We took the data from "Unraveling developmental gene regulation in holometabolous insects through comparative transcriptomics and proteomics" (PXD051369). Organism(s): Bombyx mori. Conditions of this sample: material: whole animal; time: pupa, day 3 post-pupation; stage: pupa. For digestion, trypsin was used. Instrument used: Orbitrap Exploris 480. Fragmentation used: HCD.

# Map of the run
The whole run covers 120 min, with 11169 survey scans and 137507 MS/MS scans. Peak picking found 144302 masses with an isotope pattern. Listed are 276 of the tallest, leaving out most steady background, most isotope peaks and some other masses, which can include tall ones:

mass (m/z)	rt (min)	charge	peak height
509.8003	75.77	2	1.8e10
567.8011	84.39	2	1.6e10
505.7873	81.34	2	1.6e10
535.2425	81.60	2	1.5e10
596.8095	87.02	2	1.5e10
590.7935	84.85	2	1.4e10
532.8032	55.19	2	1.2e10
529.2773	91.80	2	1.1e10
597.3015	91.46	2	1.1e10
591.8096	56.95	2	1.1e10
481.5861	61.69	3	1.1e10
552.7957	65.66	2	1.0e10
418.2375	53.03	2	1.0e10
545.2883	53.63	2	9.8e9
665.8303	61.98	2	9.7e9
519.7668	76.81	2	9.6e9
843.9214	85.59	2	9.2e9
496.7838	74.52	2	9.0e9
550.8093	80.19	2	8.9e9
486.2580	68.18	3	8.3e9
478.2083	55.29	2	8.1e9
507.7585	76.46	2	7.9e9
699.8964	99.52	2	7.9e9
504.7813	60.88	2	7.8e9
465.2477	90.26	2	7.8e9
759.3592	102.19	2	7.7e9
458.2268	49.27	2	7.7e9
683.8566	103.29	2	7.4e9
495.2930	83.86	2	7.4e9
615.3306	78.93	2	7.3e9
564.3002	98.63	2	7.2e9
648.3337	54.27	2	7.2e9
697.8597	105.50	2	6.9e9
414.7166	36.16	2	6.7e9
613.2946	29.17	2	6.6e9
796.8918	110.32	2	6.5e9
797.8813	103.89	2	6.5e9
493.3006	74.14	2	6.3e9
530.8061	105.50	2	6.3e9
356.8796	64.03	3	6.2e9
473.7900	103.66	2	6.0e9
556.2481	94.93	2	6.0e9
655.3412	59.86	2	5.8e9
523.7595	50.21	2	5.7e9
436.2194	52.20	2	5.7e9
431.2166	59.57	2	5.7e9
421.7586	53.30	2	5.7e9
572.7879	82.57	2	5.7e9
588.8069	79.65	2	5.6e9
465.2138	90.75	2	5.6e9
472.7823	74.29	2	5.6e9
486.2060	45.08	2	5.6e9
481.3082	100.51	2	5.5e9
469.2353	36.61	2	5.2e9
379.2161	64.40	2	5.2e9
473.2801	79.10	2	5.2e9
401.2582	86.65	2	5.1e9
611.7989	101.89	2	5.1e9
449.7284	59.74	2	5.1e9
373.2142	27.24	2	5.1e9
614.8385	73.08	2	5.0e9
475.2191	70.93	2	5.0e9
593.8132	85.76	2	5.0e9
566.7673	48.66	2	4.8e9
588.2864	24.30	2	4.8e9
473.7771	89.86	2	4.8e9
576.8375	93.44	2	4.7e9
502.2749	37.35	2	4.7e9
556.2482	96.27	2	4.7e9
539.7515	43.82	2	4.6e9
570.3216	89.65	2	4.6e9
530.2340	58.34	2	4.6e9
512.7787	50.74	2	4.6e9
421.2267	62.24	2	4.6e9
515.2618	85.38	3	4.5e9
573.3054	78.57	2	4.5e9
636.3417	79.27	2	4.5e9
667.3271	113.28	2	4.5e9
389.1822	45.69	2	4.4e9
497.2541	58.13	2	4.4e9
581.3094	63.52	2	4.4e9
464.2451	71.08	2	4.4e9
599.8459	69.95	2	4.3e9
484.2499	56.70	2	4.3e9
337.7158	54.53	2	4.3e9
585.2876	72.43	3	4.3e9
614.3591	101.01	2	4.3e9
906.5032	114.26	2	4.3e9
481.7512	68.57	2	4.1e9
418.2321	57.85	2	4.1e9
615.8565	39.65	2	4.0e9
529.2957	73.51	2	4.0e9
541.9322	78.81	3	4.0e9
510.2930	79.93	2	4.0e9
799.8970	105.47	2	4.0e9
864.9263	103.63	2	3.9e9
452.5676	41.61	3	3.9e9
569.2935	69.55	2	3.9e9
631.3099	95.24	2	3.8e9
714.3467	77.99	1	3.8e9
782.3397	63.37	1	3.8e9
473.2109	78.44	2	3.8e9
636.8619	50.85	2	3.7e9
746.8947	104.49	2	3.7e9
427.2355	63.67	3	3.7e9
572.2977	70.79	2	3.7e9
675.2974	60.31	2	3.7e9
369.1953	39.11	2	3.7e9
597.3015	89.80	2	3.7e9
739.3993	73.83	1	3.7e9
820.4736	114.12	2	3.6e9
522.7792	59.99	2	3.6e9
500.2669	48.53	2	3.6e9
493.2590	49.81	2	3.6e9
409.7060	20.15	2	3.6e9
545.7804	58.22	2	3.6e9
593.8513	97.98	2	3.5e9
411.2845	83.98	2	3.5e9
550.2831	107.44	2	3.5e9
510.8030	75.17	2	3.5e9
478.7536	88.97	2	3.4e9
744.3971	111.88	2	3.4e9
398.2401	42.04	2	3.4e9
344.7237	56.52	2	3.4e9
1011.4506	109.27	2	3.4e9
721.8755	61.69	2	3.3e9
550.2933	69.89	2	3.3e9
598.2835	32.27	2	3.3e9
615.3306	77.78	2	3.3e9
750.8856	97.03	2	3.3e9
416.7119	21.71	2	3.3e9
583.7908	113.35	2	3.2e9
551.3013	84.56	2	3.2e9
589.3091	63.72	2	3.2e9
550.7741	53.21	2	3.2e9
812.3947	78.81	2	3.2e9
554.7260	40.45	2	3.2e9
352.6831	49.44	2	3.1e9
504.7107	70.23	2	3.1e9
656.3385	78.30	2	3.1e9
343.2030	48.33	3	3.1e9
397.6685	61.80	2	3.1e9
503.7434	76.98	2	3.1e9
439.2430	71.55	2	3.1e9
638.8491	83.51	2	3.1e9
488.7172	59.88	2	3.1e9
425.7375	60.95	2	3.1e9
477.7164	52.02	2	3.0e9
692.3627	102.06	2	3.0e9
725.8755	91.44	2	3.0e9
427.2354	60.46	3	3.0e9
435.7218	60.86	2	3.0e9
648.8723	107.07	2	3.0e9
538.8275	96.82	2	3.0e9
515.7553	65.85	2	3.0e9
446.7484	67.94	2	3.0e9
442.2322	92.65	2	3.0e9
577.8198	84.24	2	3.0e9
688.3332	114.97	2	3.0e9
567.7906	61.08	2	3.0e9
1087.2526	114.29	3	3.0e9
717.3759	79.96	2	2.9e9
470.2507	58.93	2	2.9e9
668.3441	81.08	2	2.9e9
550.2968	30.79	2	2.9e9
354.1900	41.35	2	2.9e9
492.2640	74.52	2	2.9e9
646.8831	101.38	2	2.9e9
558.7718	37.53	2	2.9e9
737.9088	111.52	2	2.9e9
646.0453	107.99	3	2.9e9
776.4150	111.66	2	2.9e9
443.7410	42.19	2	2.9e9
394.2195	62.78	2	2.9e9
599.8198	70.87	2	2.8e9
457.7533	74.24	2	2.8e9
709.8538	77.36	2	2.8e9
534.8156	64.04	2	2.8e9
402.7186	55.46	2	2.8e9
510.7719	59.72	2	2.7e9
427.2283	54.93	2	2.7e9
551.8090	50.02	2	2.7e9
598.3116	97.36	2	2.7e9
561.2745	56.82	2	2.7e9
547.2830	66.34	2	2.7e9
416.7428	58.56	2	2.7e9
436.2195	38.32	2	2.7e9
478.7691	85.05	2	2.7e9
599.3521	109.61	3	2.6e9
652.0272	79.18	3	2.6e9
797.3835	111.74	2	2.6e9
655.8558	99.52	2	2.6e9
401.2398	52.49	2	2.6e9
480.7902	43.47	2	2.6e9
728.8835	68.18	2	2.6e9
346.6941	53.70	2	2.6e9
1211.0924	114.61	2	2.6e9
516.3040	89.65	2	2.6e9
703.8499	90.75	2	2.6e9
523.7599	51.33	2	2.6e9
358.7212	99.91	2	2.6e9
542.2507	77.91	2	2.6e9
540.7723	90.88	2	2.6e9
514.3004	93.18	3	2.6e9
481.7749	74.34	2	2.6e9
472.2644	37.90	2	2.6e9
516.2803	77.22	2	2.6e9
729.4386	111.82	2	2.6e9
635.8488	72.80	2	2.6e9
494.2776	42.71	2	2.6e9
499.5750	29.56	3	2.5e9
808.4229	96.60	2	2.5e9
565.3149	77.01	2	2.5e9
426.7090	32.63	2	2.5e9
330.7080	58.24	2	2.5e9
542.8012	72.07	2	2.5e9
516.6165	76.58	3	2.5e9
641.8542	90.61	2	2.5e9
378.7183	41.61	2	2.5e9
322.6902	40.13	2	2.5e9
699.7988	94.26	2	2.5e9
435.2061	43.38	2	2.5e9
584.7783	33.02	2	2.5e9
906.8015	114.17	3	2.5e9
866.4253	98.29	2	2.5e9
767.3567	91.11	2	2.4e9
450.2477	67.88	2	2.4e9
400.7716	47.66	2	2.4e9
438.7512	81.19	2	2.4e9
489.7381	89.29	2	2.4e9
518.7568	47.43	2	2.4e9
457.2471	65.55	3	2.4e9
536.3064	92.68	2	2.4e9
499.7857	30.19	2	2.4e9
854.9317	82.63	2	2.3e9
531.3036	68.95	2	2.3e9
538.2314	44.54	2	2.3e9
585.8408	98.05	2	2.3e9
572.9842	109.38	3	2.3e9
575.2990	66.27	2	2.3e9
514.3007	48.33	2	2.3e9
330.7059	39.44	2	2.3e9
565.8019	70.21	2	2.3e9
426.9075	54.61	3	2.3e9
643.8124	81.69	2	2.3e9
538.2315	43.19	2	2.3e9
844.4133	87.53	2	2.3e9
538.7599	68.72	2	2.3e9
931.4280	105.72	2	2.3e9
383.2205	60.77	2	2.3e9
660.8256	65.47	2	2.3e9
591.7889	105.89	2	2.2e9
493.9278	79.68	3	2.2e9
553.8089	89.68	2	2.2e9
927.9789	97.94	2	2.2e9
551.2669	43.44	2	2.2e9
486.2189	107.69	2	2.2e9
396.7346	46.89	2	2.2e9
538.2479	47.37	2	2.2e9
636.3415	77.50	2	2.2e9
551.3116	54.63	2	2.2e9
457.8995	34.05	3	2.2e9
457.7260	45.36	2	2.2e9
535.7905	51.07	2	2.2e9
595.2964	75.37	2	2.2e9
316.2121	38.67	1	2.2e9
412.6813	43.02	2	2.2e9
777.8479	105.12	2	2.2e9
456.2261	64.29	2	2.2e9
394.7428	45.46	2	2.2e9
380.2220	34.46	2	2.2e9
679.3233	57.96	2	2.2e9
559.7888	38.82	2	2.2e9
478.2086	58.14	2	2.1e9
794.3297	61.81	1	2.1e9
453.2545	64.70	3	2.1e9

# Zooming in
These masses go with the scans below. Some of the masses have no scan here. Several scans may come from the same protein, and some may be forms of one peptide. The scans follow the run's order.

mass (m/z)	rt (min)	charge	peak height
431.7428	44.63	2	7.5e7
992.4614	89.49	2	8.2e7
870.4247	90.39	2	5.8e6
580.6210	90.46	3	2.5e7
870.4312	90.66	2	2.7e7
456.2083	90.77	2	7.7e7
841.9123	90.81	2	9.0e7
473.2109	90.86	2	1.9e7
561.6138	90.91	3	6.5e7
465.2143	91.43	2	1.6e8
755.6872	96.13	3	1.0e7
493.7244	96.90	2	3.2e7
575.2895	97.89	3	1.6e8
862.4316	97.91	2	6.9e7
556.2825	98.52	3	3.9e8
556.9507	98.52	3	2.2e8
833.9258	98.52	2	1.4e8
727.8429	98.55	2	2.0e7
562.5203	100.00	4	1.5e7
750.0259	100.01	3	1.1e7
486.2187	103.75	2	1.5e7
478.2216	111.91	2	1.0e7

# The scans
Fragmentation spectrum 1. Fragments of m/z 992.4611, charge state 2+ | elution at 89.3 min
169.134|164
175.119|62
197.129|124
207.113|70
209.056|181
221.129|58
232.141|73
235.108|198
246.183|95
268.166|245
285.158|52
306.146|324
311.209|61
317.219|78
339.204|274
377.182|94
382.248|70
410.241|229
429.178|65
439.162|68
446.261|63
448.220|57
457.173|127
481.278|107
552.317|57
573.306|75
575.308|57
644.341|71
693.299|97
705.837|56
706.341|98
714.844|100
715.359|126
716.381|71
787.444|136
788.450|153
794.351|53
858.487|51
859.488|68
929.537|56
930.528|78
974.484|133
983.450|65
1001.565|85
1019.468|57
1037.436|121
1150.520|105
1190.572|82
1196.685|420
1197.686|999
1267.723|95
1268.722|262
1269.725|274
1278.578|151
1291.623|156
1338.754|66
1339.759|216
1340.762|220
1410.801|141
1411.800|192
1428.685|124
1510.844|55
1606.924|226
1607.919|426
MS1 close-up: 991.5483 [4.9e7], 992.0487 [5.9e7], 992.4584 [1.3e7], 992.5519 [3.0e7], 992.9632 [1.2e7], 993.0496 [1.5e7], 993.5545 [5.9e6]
Peak identities: 246.183 y2; 317.219 y3; 446.261 y4; 575.308 y5; 706.341 y6; 1190.572 y10; 1291.623 y11; 1428.685 y12; 714.844 y12++; 209.056 b2; 457.173 b4; 693.299 b6; 794.351 b7; 1037.436 b9; 1150.520 b10; 1278.578 b11; 705.837 y12-H2O++; 439.162 b4-H2O; 429.178 a4; 983.450 prec-H2O++
Proposed sequence: GETFVHTNELQMEEAVK and a sodium ion in place of a proton (+21.982 Da), position not fixed by the fragments
Probability: 0.90

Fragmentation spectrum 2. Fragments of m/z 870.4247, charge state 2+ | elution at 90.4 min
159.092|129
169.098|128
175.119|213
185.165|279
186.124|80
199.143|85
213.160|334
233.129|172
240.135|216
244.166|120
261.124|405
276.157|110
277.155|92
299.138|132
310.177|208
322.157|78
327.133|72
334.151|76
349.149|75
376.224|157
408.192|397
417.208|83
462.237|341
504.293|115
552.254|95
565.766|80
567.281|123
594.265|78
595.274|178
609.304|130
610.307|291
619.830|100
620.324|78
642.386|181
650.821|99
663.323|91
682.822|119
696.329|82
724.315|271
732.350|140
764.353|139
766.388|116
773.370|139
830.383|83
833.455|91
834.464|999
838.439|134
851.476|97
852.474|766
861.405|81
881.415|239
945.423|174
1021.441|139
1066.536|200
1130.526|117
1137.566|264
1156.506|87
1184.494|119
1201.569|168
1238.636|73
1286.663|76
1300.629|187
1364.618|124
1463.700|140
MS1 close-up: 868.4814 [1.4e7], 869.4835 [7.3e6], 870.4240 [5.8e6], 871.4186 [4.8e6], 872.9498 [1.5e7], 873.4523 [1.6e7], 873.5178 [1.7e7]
Peak identities: 175.119 y1; 322.157 y2; 830.383 y6; 945.423 y7; 1130.526 y8; 565.766 y8++; 1201.569 y9; 1364.618 y10; 682.822 y10++; 764.353 y11++; 213.160 b2; 376.224 b3; 504.293 y4-CH4SO; 766.388 y6-CH4SO; 881.415 y7-CH4SO; 1066.536 y8-CH4SO; 1137.566 y9-CH4SO; 1300.629 y10-CH4SO; 650.821 y10-CH4SO++; 1463.700 y11-CH4SO; 732.350 y11-CH4SO++; 185.165 a2; 861.405 prec-H2O++
Proposed sequence: VLYYAK[Carbamidomethyl]DFDVFM[Oxidation]R
Probability: 0.75

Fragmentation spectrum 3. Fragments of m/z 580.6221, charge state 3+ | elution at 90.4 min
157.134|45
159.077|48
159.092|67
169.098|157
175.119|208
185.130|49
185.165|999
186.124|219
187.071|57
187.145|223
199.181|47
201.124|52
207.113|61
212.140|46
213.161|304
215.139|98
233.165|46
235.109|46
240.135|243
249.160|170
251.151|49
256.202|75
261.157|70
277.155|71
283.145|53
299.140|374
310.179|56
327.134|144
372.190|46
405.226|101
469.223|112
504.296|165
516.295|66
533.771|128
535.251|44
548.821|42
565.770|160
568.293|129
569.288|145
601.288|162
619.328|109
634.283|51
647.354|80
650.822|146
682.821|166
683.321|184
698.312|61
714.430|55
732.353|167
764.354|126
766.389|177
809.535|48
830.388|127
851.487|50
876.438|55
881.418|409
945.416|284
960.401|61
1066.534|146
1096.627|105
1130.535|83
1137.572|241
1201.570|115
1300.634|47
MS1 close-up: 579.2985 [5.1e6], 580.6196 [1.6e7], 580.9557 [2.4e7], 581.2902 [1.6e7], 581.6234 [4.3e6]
Peak identities: 175.119 y1; 469.223 y3; 568.293 y4; 683.321 y5; 830.388 y6; 945.416 y7; 1130.535 y8; 565.770 y8++; 1201.570 y9; 601.288 y9++; 682.821 y10++; 764.354 y11++; 213.161 b2; 405.226 y3-CH4SO; 504.296 y4-CH4SO; 766.389 y6-CH4SO; 881.418 y7-CH4SO; 1066.534 y8-CH4SO; 533.771 y8-CH4SO++; 1137.572 y9-CH4SO; 569.288 y9-CH4SO++; 1300.634 y10-CH4SO; 650.822 y10-CH4SO++; 732.353 y11-CH4SO++; 185.165 a2; 372.190 int. AK[Carbamidomethyl]D; 535.251 int. YAK[Carbamidomethyl]D
Proposed sequence: VLYYAK[Carbamidomethyl]DFDVFM[Oxidation]R
Probability: 0.90

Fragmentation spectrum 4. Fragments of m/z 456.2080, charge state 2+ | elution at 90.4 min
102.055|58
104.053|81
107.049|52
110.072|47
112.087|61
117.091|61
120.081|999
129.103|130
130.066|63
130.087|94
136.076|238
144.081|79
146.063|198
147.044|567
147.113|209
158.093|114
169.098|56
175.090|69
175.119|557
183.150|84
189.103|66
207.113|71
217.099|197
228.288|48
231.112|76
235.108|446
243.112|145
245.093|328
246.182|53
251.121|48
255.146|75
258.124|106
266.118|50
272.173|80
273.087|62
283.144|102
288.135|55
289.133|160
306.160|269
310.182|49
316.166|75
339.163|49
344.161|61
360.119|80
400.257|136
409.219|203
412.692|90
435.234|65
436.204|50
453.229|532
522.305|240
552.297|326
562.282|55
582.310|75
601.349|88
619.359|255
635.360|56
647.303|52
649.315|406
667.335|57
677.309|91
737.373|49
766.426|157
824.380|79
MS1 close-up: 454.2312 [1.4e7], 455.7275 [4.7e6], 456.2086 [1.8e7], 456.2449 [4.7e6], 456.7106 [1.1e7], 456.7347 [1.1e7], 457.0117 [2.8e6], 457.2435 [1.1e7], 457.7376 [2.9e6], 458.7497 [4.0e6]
Peak identities: 175.119 y1; 306.160 y2; 453.229 y3; 552.297 y4; 649.315 y5; 360.119 b3; 158.093 y1-NH3; 289.133 y2-NH3; 436.204 y3-NH3; 245.093 b2-H2O; 235.108 a2; 344.161 int. FD[Dehydrated]V; 104.053 imm(M); 112.087 imm(R-NH3); 120.081 imm(F)
Proposed sequence: DFD[Dehydrated]VFMR
Probability: 0.55
Also possible: D[Dehydrated]FDVFMR 0.30
The doubt is over which residue is modified.

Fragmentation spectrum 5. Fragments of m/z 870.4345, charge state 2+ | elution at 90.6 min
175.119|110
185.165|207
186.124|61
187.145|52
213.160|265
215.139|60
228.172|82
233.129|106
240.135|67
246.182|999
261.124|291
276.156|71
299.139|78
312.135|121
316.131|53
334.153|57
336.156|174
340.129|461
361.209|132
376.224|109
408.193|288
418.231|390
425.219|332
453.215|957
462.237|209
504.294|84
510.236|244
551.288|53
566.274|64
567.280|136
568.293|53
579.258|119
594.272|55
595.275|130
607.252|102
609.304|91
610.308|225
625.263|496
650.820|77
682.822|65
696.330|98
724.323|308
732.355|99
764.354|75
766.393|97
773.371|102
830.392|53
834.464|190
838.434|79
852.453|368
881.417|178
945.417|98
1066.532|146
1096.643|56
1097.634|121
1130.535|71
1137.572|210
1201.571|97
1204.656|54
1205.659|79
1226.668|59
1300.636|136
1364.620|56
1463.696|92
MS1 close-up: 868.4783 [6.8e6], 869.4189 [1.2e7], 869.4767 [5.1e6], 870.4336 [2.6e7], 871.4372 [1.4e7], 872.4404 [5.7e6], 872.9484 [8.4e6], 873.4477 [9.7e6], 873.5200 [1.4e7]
Peak identities: 175.119 y1; 568.293 y4; 830.392 y6; 945.417 y7; 1130.535 y8; 1201.571 y9; 682.822 y10++; 764.354 y11++; 213.160 b2; 376.224 b3; 504.294 y4-CH4SO; 766.393 y6-CH4SO; 881.417 y7-CH4SO; 1066.532 y8-CH4SO; 1137.572 y9-CH4SO; 1300.636 y10-CH4SO; 650.820 y10-CH4SO++; 1463.696 y11-CH4SO; 732.355 y11-CH4SO++; 185.165 a2; 838.434 prec-CH4SO++
Proposed sequence: VLYYAK[Carbamidomethyl]DFDVFM[Oxidation]R
Probability: 0.40

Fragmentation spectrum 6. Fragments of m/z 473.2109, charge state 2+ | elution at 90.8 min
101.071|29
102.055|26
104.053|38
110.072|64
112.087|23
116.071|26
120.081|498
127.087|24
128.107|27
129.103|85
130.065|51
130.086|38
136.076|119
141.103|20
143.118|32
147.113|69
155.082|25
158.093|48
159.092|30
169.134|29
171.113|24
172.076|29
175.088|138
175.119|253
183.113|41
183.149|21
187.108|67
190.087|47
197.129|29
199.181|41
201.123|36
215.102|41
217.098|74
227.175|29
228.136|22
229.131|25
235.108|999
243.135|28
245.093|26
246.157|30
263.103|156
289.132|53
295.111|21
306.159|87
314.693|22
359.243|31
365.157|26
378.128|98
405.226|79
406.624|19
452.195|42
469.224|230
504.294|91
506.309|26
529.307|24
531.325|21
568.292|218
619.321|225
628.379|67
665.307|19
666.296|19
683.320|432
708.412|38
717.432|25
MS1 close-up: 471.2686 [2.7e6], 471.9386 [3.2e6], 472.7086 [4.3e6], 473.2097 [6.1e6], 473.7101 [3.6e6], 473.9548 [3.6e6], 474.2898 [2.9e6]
Compared with scan 3, the neutral mass is about 794.44 Da lighter. Recurring here: that scan's y1, y3, y4 and y5.
Peak identities: 175.119 y1; 469.224 y3; 568.292 y4; 683.320 y5; 263.103 b2; 378.128 b3; 158.093 y1-NH3; 405.226 y3-CH4SO; 452.195 y3-NH3; 504.294 y4-CH4SO; 619.321 y5-CH4SO; 665.307 y5-H2O; 666.296 y5-NH3; 245.093 b2-H2O; 235.108 a2; 187.108 int. DV-CO; 215.102 int. DV; 295.111 int. FM[Oxidation]; 104.053 imm(M); 112.087 imm(R-NH3); 120.081 imm(F)
Proposed sequence: DFDVFM[Oxidation]R
Probability: 0.98

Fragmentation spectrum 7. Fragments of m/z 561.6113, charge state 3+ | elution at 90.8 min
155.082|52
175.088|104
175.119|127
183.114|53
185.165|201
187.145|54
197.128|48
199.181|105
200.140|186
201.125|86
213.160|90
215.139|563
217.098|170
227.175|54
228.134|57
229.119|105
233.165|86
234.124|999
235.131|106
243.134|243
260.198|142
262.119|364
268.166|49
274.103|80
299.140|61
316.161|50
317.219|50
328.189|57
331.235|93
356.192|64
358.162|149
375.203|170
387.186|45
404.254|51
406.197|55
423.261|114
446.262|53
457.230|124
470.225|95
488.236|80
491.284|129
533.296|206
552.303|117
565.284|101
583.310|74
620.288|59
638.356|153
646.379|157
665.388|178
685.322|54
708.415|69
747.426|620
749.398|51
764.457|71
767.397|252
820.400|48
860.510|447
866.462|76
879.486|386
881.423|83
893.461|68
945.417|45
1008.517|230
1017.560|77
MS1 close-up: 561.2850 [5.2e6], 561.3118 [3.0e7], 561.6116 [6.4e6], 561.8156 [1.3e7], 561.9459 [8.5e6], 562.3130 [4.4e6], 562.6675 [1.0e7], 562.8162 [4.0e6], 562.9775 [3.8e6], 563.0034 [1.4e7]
Peak identities: 260.198 y2; 317.219 y3; 404.254 y4; 491.284 y5; 638.356 y6; 767.397 y7; 866.462 y8; 228.134 b2; 356.192 b3; 685.322 b6; 200.140 a2
Proposed sequence: NIQAEEMVEFSSGLK picked at isotope +1
Probability: 0.90

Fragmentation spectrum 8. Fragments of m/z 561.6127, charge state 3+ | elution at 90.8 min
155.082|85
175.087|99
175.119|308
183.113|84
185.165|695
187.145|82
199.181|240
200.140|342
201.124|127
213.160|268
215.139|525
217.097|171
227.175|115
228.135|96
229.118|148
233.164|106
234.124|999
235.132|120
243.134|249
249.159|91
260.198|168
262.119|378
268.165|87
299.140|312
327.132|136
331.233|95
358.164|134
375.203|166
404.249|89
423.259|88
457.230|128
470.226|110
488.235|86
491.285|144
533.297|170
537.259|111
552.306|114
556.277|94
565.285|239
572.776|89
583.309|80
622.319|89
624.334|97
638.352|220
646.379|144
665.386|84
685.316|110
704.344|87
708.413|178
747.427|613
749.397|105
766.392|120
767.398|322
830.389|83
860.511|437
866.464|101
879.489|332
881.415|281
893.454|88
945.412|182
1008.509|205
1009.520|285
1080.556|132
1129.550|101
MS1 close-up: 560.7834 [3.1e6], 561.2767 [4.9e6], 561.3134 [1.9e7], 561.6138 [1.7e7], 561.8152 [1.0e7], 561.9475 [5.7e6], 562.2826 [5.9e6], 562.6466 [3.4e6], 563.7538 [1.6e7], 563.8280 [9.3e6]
Peak identities: 260.198 y2; 404.249 y4; 491.285 y5; 638.352 y6; 767.398 y7; 866.464 y8; 228.135 b2; 556.277 b5; 685.316 b6; 200.140 a2
Proposed sequence: NIQAEEMVEFSSGLK picked at isotope +1
Probability: 0.90

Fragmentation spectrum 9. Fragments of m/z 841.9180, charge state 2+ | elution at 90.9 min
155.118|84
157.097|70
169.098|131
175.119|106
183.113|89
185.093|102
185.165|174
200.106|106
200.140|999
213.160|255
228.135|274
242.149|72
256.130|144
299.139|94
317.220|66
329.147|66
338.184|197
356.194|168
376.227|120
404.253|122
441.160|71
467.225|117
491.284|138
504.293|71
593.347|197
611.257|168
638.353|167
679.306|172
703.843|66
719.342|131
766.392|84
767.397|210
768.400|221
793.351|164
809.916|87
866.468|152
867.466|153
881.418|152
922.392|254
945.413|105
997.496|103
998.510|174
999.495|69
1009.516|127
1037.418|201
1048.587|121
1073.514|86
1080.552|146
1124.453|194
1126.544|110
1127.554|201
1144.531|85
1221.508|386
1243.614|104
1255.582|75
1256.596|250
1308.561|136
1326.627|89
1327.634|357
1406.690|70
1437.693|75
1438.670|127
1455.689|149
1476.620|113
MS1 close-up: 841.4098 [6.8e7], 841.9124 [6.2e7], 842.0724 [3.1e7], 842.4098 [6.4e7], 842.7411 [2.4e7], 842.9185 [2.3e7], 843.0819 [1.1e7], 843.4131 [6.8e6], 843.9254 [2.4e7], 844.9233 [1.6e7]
Relative to scan 3, the neutral mass is about 57.02 Da lighter. Shared peaks include scan 3's b2, y1 and y7. Moved by the same mass: scan 3's y8 to 1073.514, y9 to 1144.531.
Peak identities: 175.119 y1; 945.413 y7; 1073.514 y8; 1144.531 y9; 213.160 b2; 376.227 b3; 504.293 y4-CH4SO; 766.392 y6-CH4SO; 881.418 y7-CH4SO; 1009.516 y8-CH4SO; 1080.552 y9-CH4SO; 1126.544 y9-H2O; 1243.614 y10-CH4SO; 185.165 a2; 809.916 prec-CH4SO++
Proposed sequence: VLYYAKDFDVFM[Oxidation]R
Probability: 0.90
Apparently also in the isolation window: NIQAEEMVEFSSGLK [z=2] - 228.135 b2; 317.220 y3; 356.194 b3; 404.253 y4; 491.284 y5; 638.353 y6; 767.397 y7; 866.468 y8; 1255.582 y11; 1326.627 y12

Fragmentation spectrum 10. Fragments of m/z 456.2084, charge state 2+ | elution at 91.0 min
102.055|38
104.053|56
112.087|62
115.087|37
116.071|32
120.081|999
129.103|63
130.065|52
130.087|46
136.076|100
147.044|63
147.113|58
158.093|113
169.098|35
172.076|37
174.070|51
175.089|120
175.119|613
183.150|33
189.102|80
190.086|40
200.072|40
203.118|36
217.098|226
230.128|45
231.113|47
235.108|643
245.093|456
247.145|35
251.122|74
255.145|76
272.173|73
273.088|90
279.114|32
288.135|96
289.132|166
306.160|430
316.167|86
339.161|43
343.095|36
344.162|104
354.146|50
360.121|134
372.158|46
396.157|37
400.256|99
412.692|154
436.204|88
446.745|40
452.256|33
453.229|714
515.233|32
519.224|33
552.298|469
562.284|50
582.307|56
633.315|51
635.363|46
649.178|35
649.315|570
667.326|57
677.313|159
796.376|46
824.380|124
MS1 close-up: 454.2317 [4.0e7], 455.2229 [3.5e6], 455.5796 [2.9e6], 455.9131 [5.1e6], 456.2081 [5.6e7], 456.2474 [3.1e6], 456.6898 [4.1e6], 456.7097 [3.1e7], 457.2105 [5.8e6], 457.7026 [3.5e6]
Peak identities: 175.119 y1; 306.160 y2; 453.229 y3; 552.298 y4; 649.315 y5; 796.376 y6; 360.121 b3; 158.093 y1-NH3; 289.132 y2-NH3; 436.204 y3-NH3; 245.093 b2-H2O; 235.108 a2; 247.145 int. VF; 251.122 int. FM-CO; 279.114 int. FM; 344.162 int. FD[Dehydrated]V; 104.053 imm(M); 112.087 imm(R-NH3); 120.081 imm(F)
Proposed sequence: DFD[Dehydrated]VFMR
Probability: 0.45
Also possible: D[Dehydrated]FDVFMR 0.40
The doubt is over which residue is modified.

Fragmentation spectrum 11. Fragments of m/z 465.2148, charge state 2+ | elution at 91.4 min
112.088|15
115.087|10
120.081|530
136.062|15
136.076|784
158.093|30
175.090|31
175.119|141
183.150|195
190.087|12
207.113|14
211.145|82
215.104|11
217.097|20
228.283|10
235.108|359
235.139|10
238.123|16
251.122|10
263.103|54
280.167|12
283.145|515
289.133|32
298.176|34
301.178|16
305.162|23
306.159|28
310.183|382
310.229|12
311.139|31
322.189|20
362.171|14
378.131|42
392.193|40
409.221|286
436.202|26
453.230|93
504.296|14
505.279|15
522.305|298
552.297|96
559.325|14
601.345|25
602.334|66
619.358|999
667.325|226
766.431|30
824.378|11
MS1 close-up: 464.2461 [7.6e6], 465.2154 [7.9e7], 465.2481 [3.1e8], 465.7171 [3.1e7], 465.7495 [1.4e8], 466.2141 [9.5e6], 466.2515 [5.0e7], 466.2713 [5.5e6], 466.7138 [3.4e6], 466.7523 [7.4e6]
Relative to scan 6, this peptide measures about 15.99 Da lighter. Recurring here: scan 6's b2, b3 and y1. Moved by the same mass: that scan's y3 to 453.230, y4 to 552.297, y5 to 667.325.
Peak identities: 175.119 y1; 306.159 y2; 453.230 y3; 552.297 y4; 667.325 y5; 263.103 b2; 378.131 b3; 158.093 y1-NH3; 289.133 y2-NH3; 436.202 y3-NH3; 235.108 a2; 362.171 int. FDV; 112.088 imm(R-NH3); 120.081 imm(F)
Proposed sequence: DFDVFMR
Probability: 0.99
Apparently also in the isolation window: YFPLSFR [z=2] - 311.139 b2; 322.189 y2; 409.221 y3; 522.305 y4; 619.358 y5; 766.431 y6

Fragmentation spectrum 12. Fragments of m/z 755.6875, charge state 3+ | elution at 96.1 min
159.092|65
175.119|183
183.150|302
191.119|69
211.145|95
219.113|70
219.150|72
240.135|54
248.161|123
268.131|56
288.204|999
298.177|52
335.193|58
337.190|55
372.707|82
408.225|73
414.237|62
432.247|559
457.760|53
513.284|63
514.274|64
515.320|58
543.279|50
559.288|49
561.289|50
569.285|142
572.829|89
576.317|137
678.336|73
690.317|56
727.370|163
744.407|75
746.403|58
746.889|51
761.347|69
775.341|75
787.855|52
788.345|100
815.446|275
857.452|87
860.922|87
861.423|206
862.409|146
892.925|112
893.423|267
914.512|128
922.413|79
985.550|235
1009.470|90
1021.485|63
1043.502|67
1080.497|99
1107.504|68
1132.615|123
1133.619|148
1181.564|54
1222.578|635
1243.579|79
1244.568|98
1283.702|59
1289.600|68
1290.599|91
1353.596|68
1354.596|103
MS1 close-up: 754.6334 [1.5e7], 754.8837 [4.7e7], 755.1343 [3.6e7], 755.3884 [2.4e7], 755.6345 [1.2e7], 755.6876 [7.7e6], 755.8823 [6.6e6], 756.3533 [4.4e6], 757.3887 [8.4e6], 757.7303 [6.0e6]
Peak identities: 175.119 y1; 690.317 y5; 761.347 y6; 862.409 y7; 1009.470 y8; 1080.497 y9; 1243.579 y10; 775.341 b7; 922.413 b8; 1021.485 b9; 787.855 b14++; 191.119 b3-H2O++
Proposed sequence: ERIN[Deamidated]GGM[Oxidation]FVYAFTAAC[Carbamidomethyl]FHR picked at isotope +1
Probability: 0.90

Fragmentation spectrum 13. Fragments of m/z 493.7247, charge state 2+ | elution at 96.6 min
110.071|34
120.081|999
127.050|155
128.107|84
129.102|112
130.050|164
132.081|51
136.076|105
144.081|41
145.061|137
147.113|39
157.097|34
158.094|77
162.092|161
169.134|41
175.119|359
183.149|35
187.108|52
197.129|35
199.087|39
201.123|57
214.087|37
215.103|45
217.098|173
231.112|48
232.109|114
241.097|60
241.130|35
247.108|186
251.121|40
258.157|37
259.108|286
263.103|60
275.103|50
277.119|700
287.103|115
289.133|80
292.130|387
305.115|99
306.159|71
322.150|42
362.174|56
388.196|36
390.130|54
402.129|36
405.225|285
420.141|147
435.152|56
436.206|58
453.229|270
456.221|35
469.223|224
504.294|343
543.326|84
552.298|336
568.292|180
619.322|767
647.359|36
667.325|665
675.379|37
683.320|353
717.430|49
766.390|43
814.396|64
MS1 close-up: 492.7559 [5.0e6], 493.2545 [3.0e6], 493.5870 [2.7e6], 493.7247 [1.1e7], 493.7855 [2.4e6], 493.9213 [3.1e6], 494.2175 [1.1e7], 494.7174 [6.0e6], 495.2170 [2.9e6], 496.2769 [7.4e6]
Compared with scan 11, the neutral mass is about 57.02 Da heavier. The peaks in common include that scan's y1, y2, y3, y4 and y5. Shifted by that mass: scan 11's b3 to 435.152.
Peak identities: 175.119 y1; 306.159 y2; 453.229 y3; 552.298 y4; 667.325 y5; 814.396 y6; 435.152 b3; 158.094 y1-NH3; 289.133 y2-NH3; 436.206 y3-NH3; 145.061 a1; 292.130 a2; 362.174 int. FDV; 120.081 imm(F)
Proposed sequence: [Carbamidomethyl]-DFDVFMR
Probability: 0.80
Also possible: D[Carbamidomethyl]FDVFMR 0.10
The doubt is over which residue is modified.

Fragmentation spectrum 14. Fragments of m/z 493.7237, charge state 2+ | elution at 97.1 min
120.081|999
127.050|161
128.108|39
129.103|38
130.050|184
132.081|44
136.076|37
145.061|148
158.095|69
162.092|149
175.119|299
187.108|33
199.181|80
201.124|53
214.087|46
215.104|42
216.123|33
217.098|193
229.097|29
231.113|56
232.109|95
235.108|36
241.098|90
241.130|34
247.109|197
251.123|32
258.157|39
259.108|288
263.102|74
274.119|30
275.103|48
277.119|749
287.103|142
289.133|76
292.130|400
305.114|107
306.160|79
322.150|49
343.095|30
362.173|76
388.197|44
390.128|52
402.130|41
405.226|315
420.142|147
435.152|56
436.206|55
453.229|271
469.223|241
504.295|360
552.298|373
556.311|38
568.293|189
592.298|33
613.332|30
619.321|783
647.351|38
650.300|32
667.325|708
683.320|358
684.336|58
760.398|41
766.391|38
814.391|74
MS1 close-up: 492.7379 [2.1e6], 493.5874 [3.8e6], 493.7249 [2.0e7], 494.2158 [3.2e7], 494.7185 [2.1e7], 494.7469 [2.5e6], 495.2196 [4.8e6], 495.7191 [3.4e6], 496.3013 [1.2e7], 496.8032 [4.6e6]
Against scan 11, the neutral mass is about 57.02 Da heavier. Recurring here: that scan's y1, y2, y3, y4 and y5. Shifted by that mass: that scan's b3 to 435.152.
Peak identities: 175.119 y1; 306.160 y2; 453.229 y3; 552.298 y4; 667.325 y5; 814.391 y6; 435.152 b3; 158.095 y1-NH3; 289.133 y2-NH3; 436.206 y3-NH3; 650.300 y5-NH3; 145.061 a1; 292.130 a2; 362.173 int. FDV; 120.081 imm(F)
Proposed sequence: [Carbamidomethyl]-DFDVFMR
Probability: 0.75
Also possible: D[Carbamidomethyl]FDVFMR 0.15
The doubt is over which residue is modified.

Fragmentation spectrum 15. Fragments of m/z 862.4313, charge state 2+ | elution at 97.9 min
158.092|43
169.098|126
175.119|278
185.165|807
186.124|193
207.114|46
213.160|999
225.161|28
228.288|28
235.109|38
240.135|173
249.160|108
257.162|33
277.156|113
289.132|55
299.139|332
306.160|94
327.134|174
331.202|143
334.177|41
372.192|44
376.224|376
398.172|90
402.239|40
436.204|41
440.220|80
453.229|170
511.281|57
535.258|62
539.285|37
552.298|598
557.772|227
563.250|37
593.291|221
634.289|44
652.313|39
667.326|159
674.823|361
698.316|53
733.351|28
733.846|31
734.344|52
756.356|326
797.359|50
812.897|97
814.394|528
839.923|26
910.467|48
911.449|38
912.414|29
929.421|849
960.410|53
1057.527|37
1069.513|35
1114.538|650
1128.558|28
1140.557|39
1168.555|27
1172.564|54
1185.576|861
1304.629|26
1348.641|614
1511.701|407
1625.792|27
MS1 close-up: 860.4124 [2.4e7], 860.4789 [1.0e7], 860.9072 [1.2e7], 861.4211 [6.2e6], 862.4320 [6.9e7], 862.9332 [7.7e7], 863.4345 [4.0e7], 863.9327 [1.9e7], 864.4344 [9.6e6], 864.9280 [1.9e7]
Relative to scan 3, the neutral mass is about 16.00 Da lighter. Shared peaks include scan 3's b2 and y1. Shifted by that mass: scan 3's y3 to 453.229, y4 to 552.298, y5 to 667.326, y6 to 814.394, y7 to 929.421.
Peak identities: 175.119 y1; 306.160 y2; 453.229 y3; 552.298 y4; 667.326 y5; 814.394 y6; 929.421 y7; 1114.538 y8; 557.772 y8++; 1185.576 y9; 593.291 y9++; 1348.641 y10; 674.823 y10++; 1511.701 y11; 756.356 y11++; 812.897 y12++; 213.160 b2; 376.224 b3; 539.285 b4; 910.467 b7; 1172.564 b9; 158.092 y1-NH3; 289.132 y2-NH3; 436.204 y3-NH3; 1168.555 y9-NH3; 185.165 a2; 207.114 int. YA-CO; 235.109 int. YA; 249.160 int. LY-CO; 257.162 int. AK[Carbamidomethyl]; 277.156 int. LY; 299.139 int. YY-CO; 327.134 int. YY; 372.192 int. AK[Carbamidomethyl]D; 398.172 int. YYA; 440.220 int. LYY; 563.250 int. K[Carbamidomethyl]DFD
Proposed sequence: VLYYAK[Carbamidomethyl]DFDVFMR
Probability: 0.90

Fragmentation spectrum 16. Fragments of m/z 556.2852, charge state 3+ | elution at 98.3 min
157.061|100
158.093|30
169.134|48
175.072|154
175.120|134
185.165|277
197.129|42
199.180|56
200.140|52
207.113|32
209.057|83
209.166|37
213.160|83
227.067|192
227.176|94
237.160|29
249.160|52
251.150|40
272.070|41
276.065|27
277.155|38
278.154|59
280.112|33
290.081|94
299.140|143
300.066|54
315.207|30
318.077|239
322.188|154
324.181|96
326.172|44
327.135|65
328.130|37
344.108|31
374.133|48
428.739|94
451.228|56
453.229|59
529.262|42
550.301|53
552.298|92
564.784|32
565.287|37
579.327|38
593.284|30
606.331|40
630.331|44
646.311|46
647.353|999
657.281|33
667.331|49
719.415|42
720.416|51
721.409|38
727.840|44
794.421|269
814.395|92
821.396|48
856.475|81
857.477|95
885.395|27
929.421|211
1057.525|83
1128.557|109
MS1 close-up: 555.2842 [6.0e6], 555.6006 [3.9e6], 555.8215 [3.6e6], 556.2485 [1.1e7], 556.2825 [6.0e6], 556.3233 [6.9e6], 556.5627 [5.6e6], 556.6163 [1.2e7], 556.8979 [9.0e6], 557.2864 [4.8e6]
Relative to scan 15, this peptide measures about 57.01 Da lighter. Shared peaks include scan 15's b2, y1, y3, y4, y5, y6 and y7. Moved by the same mass, divided by the ion's charge: scan 15's y8 to 1057.525, y8++ to 529.262, y9 to 1128.557, y9++ to 564.784, y10++ to 646.311.
Peak identities: 175.120 y1; 453.229 y3; 552.298 y4; 667.331 y5; 814.395 y6; 929.421 y7; 1057.525 y8; 529.262 y8++; 1128.557 y9; 564.784 y9++; 646.311 y10++; 727.840 y11++; 213.160 b2; 158.093 y1-NH3; 720.416 b6-H2O; 185.165 a2; 565.287 y9++ isotope
Proposed sequence: VLYYAKDFDVFMR
Probability: 0.90

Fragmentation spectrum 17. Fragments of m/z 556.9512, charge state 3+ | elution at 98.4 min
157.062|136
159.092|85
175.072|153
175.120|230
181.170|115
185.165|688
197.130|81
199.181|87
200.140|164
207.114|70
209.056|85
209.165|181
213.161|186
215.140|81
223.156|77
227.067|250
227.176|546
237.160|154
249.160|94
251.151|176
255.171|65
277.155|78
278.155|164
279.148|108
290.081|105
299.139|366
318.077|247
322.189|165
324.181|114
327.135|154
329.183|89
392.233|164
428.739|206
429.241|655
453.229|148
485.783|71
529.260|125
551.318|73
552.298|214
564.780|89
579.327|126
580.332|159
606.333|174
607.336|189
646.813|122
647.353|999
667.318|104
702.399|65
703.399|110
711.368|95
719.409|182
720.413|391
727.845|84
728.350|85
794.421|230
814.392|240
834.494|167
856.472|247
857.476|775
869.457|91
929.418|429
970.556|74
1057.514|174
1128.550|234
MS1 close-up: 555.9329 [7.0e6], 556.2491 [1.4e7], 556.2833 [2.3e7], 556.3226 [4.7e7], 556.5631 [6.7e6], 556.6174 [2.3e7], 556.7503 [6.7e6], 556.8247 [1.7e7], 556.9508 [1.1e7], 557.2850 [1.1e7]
Peak identities: 175.120 y1; 453.229 y3; 552.298 y4; 667.318 y5; 814.392 y6; 929.418 y7; 1057.514 y8; 529.260 y8++; 1128.550 y9; 564.780 y9++; 727.845 y11++; 213.161 b2; 720.413 b6-H2O; 185.165 a2; 728.350 y11++ isotope
Proposed sequence: VLYYAKDFDVFMR picked at isotope +2
Probability: 0.99

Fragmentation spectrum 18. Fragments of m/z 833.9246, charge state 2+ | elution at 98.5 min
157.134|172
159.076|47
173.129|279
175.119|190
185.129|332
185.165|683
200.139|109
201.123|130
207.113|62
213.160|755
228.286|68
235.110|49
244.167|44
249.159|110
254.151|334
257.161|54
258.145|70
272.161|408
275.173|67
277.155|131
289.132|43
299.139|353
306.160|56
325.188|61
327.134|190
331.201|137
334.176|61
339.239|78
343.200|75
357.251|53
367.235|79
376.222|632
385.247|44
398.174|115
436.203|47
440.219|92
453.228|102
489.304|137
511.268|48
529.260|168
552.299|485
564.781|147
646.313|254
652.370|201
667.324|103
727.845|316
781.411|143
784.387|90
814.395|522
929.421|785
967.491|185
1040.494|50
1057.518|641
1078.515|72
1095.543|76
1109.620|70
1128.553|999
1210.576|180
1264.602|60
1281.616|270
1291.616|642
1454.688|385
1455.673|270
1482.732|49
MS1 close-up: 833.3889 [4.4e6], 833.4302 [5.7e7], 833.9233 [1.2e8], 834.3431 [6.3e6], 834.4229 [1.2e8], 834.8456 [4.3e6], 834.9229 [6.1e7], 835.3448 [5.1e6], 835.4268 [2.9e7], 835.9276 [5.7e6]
Same neutral mass as scan 16, in a different charge state and at about the same time. Shared peaks include that scan's y6, y7, y8, y8++, y9, y9++, y10++ and y11++.
Peak identities: 175.119 y1; 306.160 y2; 453.228 y3; 552.299 y4; 667.324 y5; 814.395 y6; 929.421 y7; 1057.518 y8; 529.260 y8++; 1128.553 y9; 564.781 y9++; 1291.616 y10; 646.313 y10++; 1454.688 y11; 727.845 y11++; 784.387 y12++; 213.160 b2; 376.222 b3; 289.132 y2-NH3; 436.203 y3-NH3; 1040.494 y8-NH3; 185.165 a2; 200.139 int. AK; 207.113 int. YA-CO; 235.110 int. YA; 249.159 int. LY-CO; 277.155 int. LY; 299.139 int. YY-CO; 327.134 int. YY; 398.174 int. YYA; 440.219 int. LYY
Proposed sequence: VLYYAKDFDVFMR
Probability: 0.90

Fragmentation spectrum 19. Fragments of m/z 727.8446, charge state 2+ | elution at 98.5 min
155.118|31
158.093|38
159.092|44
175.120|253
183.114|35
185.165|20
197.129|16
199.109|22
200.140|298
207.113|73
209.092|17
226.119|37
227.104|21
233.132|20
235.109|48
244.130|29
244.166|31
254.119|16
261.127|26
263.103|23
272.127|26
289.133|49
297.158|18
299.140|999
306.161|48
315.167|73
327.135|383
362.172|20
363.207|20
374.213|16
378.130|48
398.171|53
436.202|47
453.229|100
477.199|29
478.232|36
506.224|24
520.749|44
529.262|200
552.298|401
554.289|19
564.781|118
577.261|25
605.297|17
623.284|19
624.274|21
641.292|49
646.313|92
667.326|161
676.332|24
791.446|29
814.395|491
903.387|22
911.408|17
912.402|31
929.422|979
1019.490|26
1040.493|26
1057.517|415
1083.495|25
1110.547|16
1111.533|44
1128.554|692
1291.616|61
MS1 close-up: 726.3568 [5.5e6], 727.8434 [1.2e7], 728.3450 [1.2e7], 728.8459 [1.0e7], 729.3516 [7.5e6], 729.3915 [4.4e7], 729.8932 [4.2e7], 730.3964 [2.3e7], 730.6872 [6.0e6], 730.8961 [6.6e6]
Relative to scan 16, this peptide measures about 212.16 Da lighter. The two peak together, so the shorter may have broken off the longer in the ion source. The peaks in common include scan 16's y5, y6, y7, y8, y8++, y9, y9++ and y10++.
Peak identities: 175.120 y1; 306.161 y2; 453.229 y3; 552.298 y4; 667.326 y5; 814.395 y6; 929.422 y7; 1057.517 y8; 529.262 y8++; 1128.554 y9; 564.781 y9++; 1291.616 y10; 646.313 y10++; 327.135 b2; 398.171 b3; 641.292 b5; 903.387 b7; 158.093 y1-NH3; 289.133 y2-NH3; 436.202 y3-NH3; 911.408 y7-H2O; 912.402 y7-NH3; 1040.493 y8-NH3; 520.749 y8-NH3++; 1110.547 y9-H2O; 1111.533 y9-NH3; 623.284 b5-H2O; 624.274 b5-NH3; 299.140 a2; 200.140 int. AK; 207.113 int. YA-CO; 235.109 int. YA; 244.130 int. KD; 263.103 int. DF; 315.167 int. AKD; 362.172 int. FDV; 378.130 int. DFD; 477.199 int. DFDV; 478.232 int. YAKD; 506.224 int. KDFD
Proposed sequence: YYAKDFDVFMR
Probability: 0.99

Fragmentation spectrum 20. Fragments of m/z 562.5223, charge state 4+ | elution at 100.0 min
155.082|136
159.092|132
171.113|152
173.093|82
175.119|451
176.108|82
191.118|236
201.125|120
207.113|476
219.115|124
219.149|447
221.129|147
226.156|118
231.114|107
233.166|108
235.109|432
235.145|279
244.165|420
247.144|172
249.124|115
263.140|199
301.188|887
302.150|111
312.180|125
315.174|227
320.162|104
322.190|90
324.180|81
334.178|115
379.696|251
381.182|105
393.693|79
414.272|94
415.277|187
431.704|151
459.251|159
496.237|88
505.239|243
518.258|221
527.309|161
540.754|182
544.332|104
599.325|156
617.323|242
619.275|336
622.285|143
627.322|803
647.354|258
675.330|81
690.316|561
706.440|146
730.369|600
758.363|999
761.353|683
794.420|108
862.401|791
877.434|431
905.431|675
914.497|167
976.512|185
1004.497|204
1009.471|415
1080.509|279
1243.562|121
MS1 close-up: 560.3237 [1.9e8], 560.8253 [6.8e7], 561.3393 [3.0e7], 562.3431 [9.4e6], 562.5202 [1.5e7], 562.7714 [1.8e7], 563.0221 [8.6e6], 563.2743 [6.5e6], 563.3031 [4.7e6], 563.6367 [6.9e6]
Peak identities: 175.119 y1; 312.180 y2; 459.251 y3; 619.275 y4; 690.316 y5; 761.353 y6; 381.182 y6++; 862.401 y7; 431.704 y7++; 1009.471 y8; 505.239 y8++; 1080.509 y9; 540.754 y9++; 1243.562 y10; 622.285 y10++; 627.322 b6; 758.363 b7; 905.431 b8; 1004.497 b9; 496.237 y8-H2O++; 191.118 b3-H2O++; 599.325 a6; 730.369 a7; 877.434 a8; 976.512 a9; 155.082 int. TA-H2O; 173.093 int. TA; 207.113 int. YA-CO; 219.115 int. AF; 219.149 int. FV-CO; 221.129 int. FT-CO; 231.114 int. FT-H2O; 235.109 int. YA; 235.145 int. VY-CO; 247.144 int. FV; 249.124 int. FT; 263.140 int. VY; 302.150 int. AFT-H2O; 320.162 int. AFT; 334.178 int. VYA
Proposed sequence: ERINGGMFVYAFTAAC[Carbamidomethyl]FHR
Probability: 0.99

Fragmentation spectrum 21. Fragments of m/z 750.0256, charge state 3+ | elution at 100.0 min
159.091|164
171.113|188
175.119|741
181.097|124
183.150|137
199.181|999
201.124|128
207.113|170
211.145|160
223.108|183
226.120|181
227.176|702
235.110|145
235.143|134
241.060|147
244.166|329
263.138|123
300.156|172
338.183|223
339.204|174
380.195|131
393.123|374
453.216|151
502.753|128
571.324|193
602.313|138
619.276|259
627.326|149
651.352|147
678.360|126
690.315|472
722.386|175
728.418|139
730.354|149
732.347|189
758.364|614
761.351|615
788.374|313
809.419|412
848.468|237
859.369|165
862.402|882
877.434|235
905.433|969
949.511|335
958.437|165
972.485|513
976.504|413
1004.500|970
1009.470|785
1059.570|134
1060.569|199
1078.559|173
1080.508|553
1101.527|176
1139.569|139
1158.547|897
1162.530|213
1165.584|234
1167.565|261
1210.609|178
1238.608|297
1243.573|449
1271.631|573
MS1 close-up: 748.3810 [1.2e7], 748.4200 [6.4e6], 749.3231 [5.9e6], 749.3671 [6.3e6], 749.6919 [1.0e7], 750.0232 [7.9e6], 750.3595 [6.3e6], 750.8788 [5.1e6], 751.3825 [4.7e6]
Peak identities: 175.119 y1; 619.276 y4; 690.315 y5; 761.351 y6; 862.402 y7; 1009.470 y8; 1080.508 y9; 1243.573 y10; 627.326 b6; 758.364 b7; 905.433 b8; 453.216 b8++; 1004.500 b9; 502.753 b9++; 1167.565 b10; 1238.608 b11; 877.434 a8; 976.504 a9; 1139.569 a10; 1210.609 a11; 207.113 int. YA-CO; 235.110 int. YA; 235.143 int. VY-CO; 263.138 int. VY
Proposed sequence: ERINGGMFVYAFTAAC[Carbamidomethyl]FHR picked at isotope +1
Probability: 0.99

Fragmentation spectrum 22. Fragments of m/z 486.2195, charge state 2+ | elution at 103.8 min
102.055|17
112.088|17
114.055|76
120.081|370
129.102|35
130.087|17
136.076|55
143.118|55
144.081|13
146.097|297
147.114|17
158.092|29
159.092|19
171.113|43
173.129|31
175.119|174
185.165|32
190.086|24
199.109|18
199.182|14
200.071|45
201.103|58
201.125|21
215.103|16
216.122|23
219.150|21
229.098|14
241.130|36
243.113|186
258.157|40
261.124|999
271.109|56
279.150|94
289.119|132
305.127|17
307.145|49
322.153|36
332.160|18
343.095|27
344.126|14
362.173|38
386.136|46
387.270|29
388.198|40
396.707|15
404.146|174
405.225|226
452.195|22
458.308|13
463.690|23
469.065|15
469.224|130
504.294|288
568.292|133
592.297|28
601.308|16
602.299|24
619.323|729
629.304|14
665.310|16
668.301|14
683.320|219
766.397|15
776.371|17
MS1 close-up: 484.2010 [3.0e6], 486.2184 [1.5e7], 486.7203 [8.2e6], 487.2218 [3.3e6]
Relative to scan 6, this peptide measures about 26.02 Da heavier. Shared peaks include scan 6's y1, y3, y4 and y5. Moved by the same mass: that scan's b2 to 289.119, b3 to 404.146.
Peak identities: 175.119 y1; 322.153 y2; 469.224 y3; 568.292 y4; 683.320 y5; 289.119 b2; 404.146 b3; 158.092 y1-NH3; 258.157 y2-CH4SO; 305.127 y2-NH3; 405.225 y3-CH4SO; 452.195 y3-NH3; 504.294 y4-CH4SO; 619.323 y5-CH4SO; 665.310 y5-H2O; 271.109 b2-H2O; 386.136 b3-H2O; 114.055 a1; 261.124 a2; 215.103 int. DV; 362.173 int. FDV; 112.088 imm(R-NH3); 120.081 imm(F)
Proposed sequence: [Delta:H(2)C(2)]-DFDVFM[Oxidation]R
Probability: 0.80

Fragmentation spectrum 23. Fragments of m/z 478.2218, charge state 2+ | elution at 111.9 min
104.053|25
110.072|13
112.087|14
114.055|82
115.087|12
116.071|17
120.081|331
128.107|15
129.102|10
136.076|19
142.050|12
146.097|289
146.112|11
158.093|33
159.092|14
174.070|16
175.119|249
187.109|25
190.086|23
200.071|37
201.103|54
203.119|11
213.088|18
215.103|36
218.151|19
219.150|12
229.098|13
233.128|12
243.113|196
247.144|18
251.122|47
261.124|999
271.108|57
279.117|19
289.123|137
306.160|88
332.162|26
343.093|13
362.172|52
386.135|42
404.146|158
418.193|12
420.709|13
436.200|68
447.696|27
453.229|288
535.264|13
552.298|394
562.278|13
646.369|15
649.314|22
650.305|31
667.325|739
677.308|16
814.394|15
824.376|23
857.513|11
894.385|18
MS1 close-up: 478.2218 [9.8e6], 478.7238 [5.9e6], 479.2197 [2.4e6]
Relative to scan 11, this peptide measures about 26.01 Da heavier. The peaks in common include scan 11's y1, y2, y3, y4 and y5. Shifted by that mass: scan 11's b2 to 289.123, b3 to 404.146.
Peak identities: 175.119 y1; 306.160 y2; 453.229 y3; 552.298 y4; 667.325 y5; 814.394 y6; 142.050 b1; 289.123 b2; 404.146 b3; 158.093 y1-NH3; 436.200 y3-NH3; 649.314 y5-H2O; 650.305 y5-NH3; 271.108 b2-H2O; 386.135 b3-H2O; 114.055 a1; 261.124 a2; 187.109 int. DV-CO; 215.103 int. DV; 219.150 int. VF-CO; 247.144 int. VF; 251.122 int. FM-CO; 279.117 int. FM; 362.172 int. FDV; 104.053 imm(M); 112.087 imm(R-NH3); 120.081 imm(F)
Proposed sequence: [Delta:H(2)C(2)]-DFDVFMR
Probability: 0.80

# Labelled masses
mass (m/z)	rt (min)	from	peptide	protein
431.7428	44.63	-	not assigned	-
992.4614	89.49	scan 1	GETFVHTNELQMEEAVK with a sodium ion in place of a proton (+21.982 Da); the site is not settled	SP1
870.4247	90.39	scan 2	VLYYAK[Carbamidomethyl]DFDVFM[Oxidation]R (uncertain)	SP1, if the peptide is right
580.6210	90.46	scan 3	VLYYAK[Carbamidomethyl]DFDVFM[Oxidation]R	SP1
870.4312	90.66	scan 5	VLYYAK[Carbamidomethyl]DFDVFM[Oxidation]R (only a guess)	SP1, if the peptide is right
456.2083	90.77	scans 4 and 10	DFD[Dehydrated]VFMR (site uncertain)	SP1
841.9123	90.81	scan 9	VLYYAKDFDVFM[Oxidation]R	SP1
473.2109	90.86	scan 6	DFDVFM[Oxidation]R	SP1
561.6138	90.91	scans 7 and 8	NIQAEEMVEFSSGLK picked at isotope +1	ATP synthase subunit alpha (Q2F5T3)
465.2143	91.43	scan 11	DFDVFMR	SP1
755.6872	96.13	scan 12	ERIN[Deamidated]GGM[Oxidation]FVYAFTAAC[Carbamidomethyl]FHR picked at isotope +1	SP1
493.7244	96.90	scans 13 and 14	[Carbamidomethyl]-DFDVFMR (site uncertain)	SP1
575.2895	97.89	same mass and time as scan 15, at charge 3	VLYYAK[Carbamidomethyl]DFDVFMR	SP1
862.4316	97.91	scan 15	VLYYAK[Carbamidomethyl]DFDVFMR	SP1
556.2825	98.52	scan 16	VLYYAKDFDVFMR	SP1
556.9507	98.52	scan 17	VLYYAKDFDVFMR picked at isotope +2	SP1
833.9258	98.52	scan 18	VLYYAKDFDVFMR	SP1
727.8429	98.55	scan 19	YYAKDFDVFMR	SP1
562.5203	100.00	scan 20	ERINGGMFVYAFTAAC[Carbamidomethyl]FHR	SP1
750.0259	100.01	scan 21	ERINGGMFVYAFTAAC[Carbamidomethyl]FHR picked at isotope +1	SP1
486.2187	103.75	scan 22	[Delta:H(2)C(2)]-DFDVFM[Oxidation]R (uncertain)	SP1, if the peptide is right
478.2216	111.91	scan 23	[Delta:H(2)C(2)]-DFDVFMR (uncertain)	SP1, if the peptide is right

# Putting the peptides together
- Scans 1, 3, 4, 6, 9, 10, 11, 12, 13, 14, 15, 16, 17, 18, 19, 20 and 21: 5 peptides of Sex-specific storage-protein 1 (SP1, P09179). These scans cover residues 97-113, 117-129 and 136-154 of its 747 residues. Scans 2, 5, 22 and 23 may belong here too.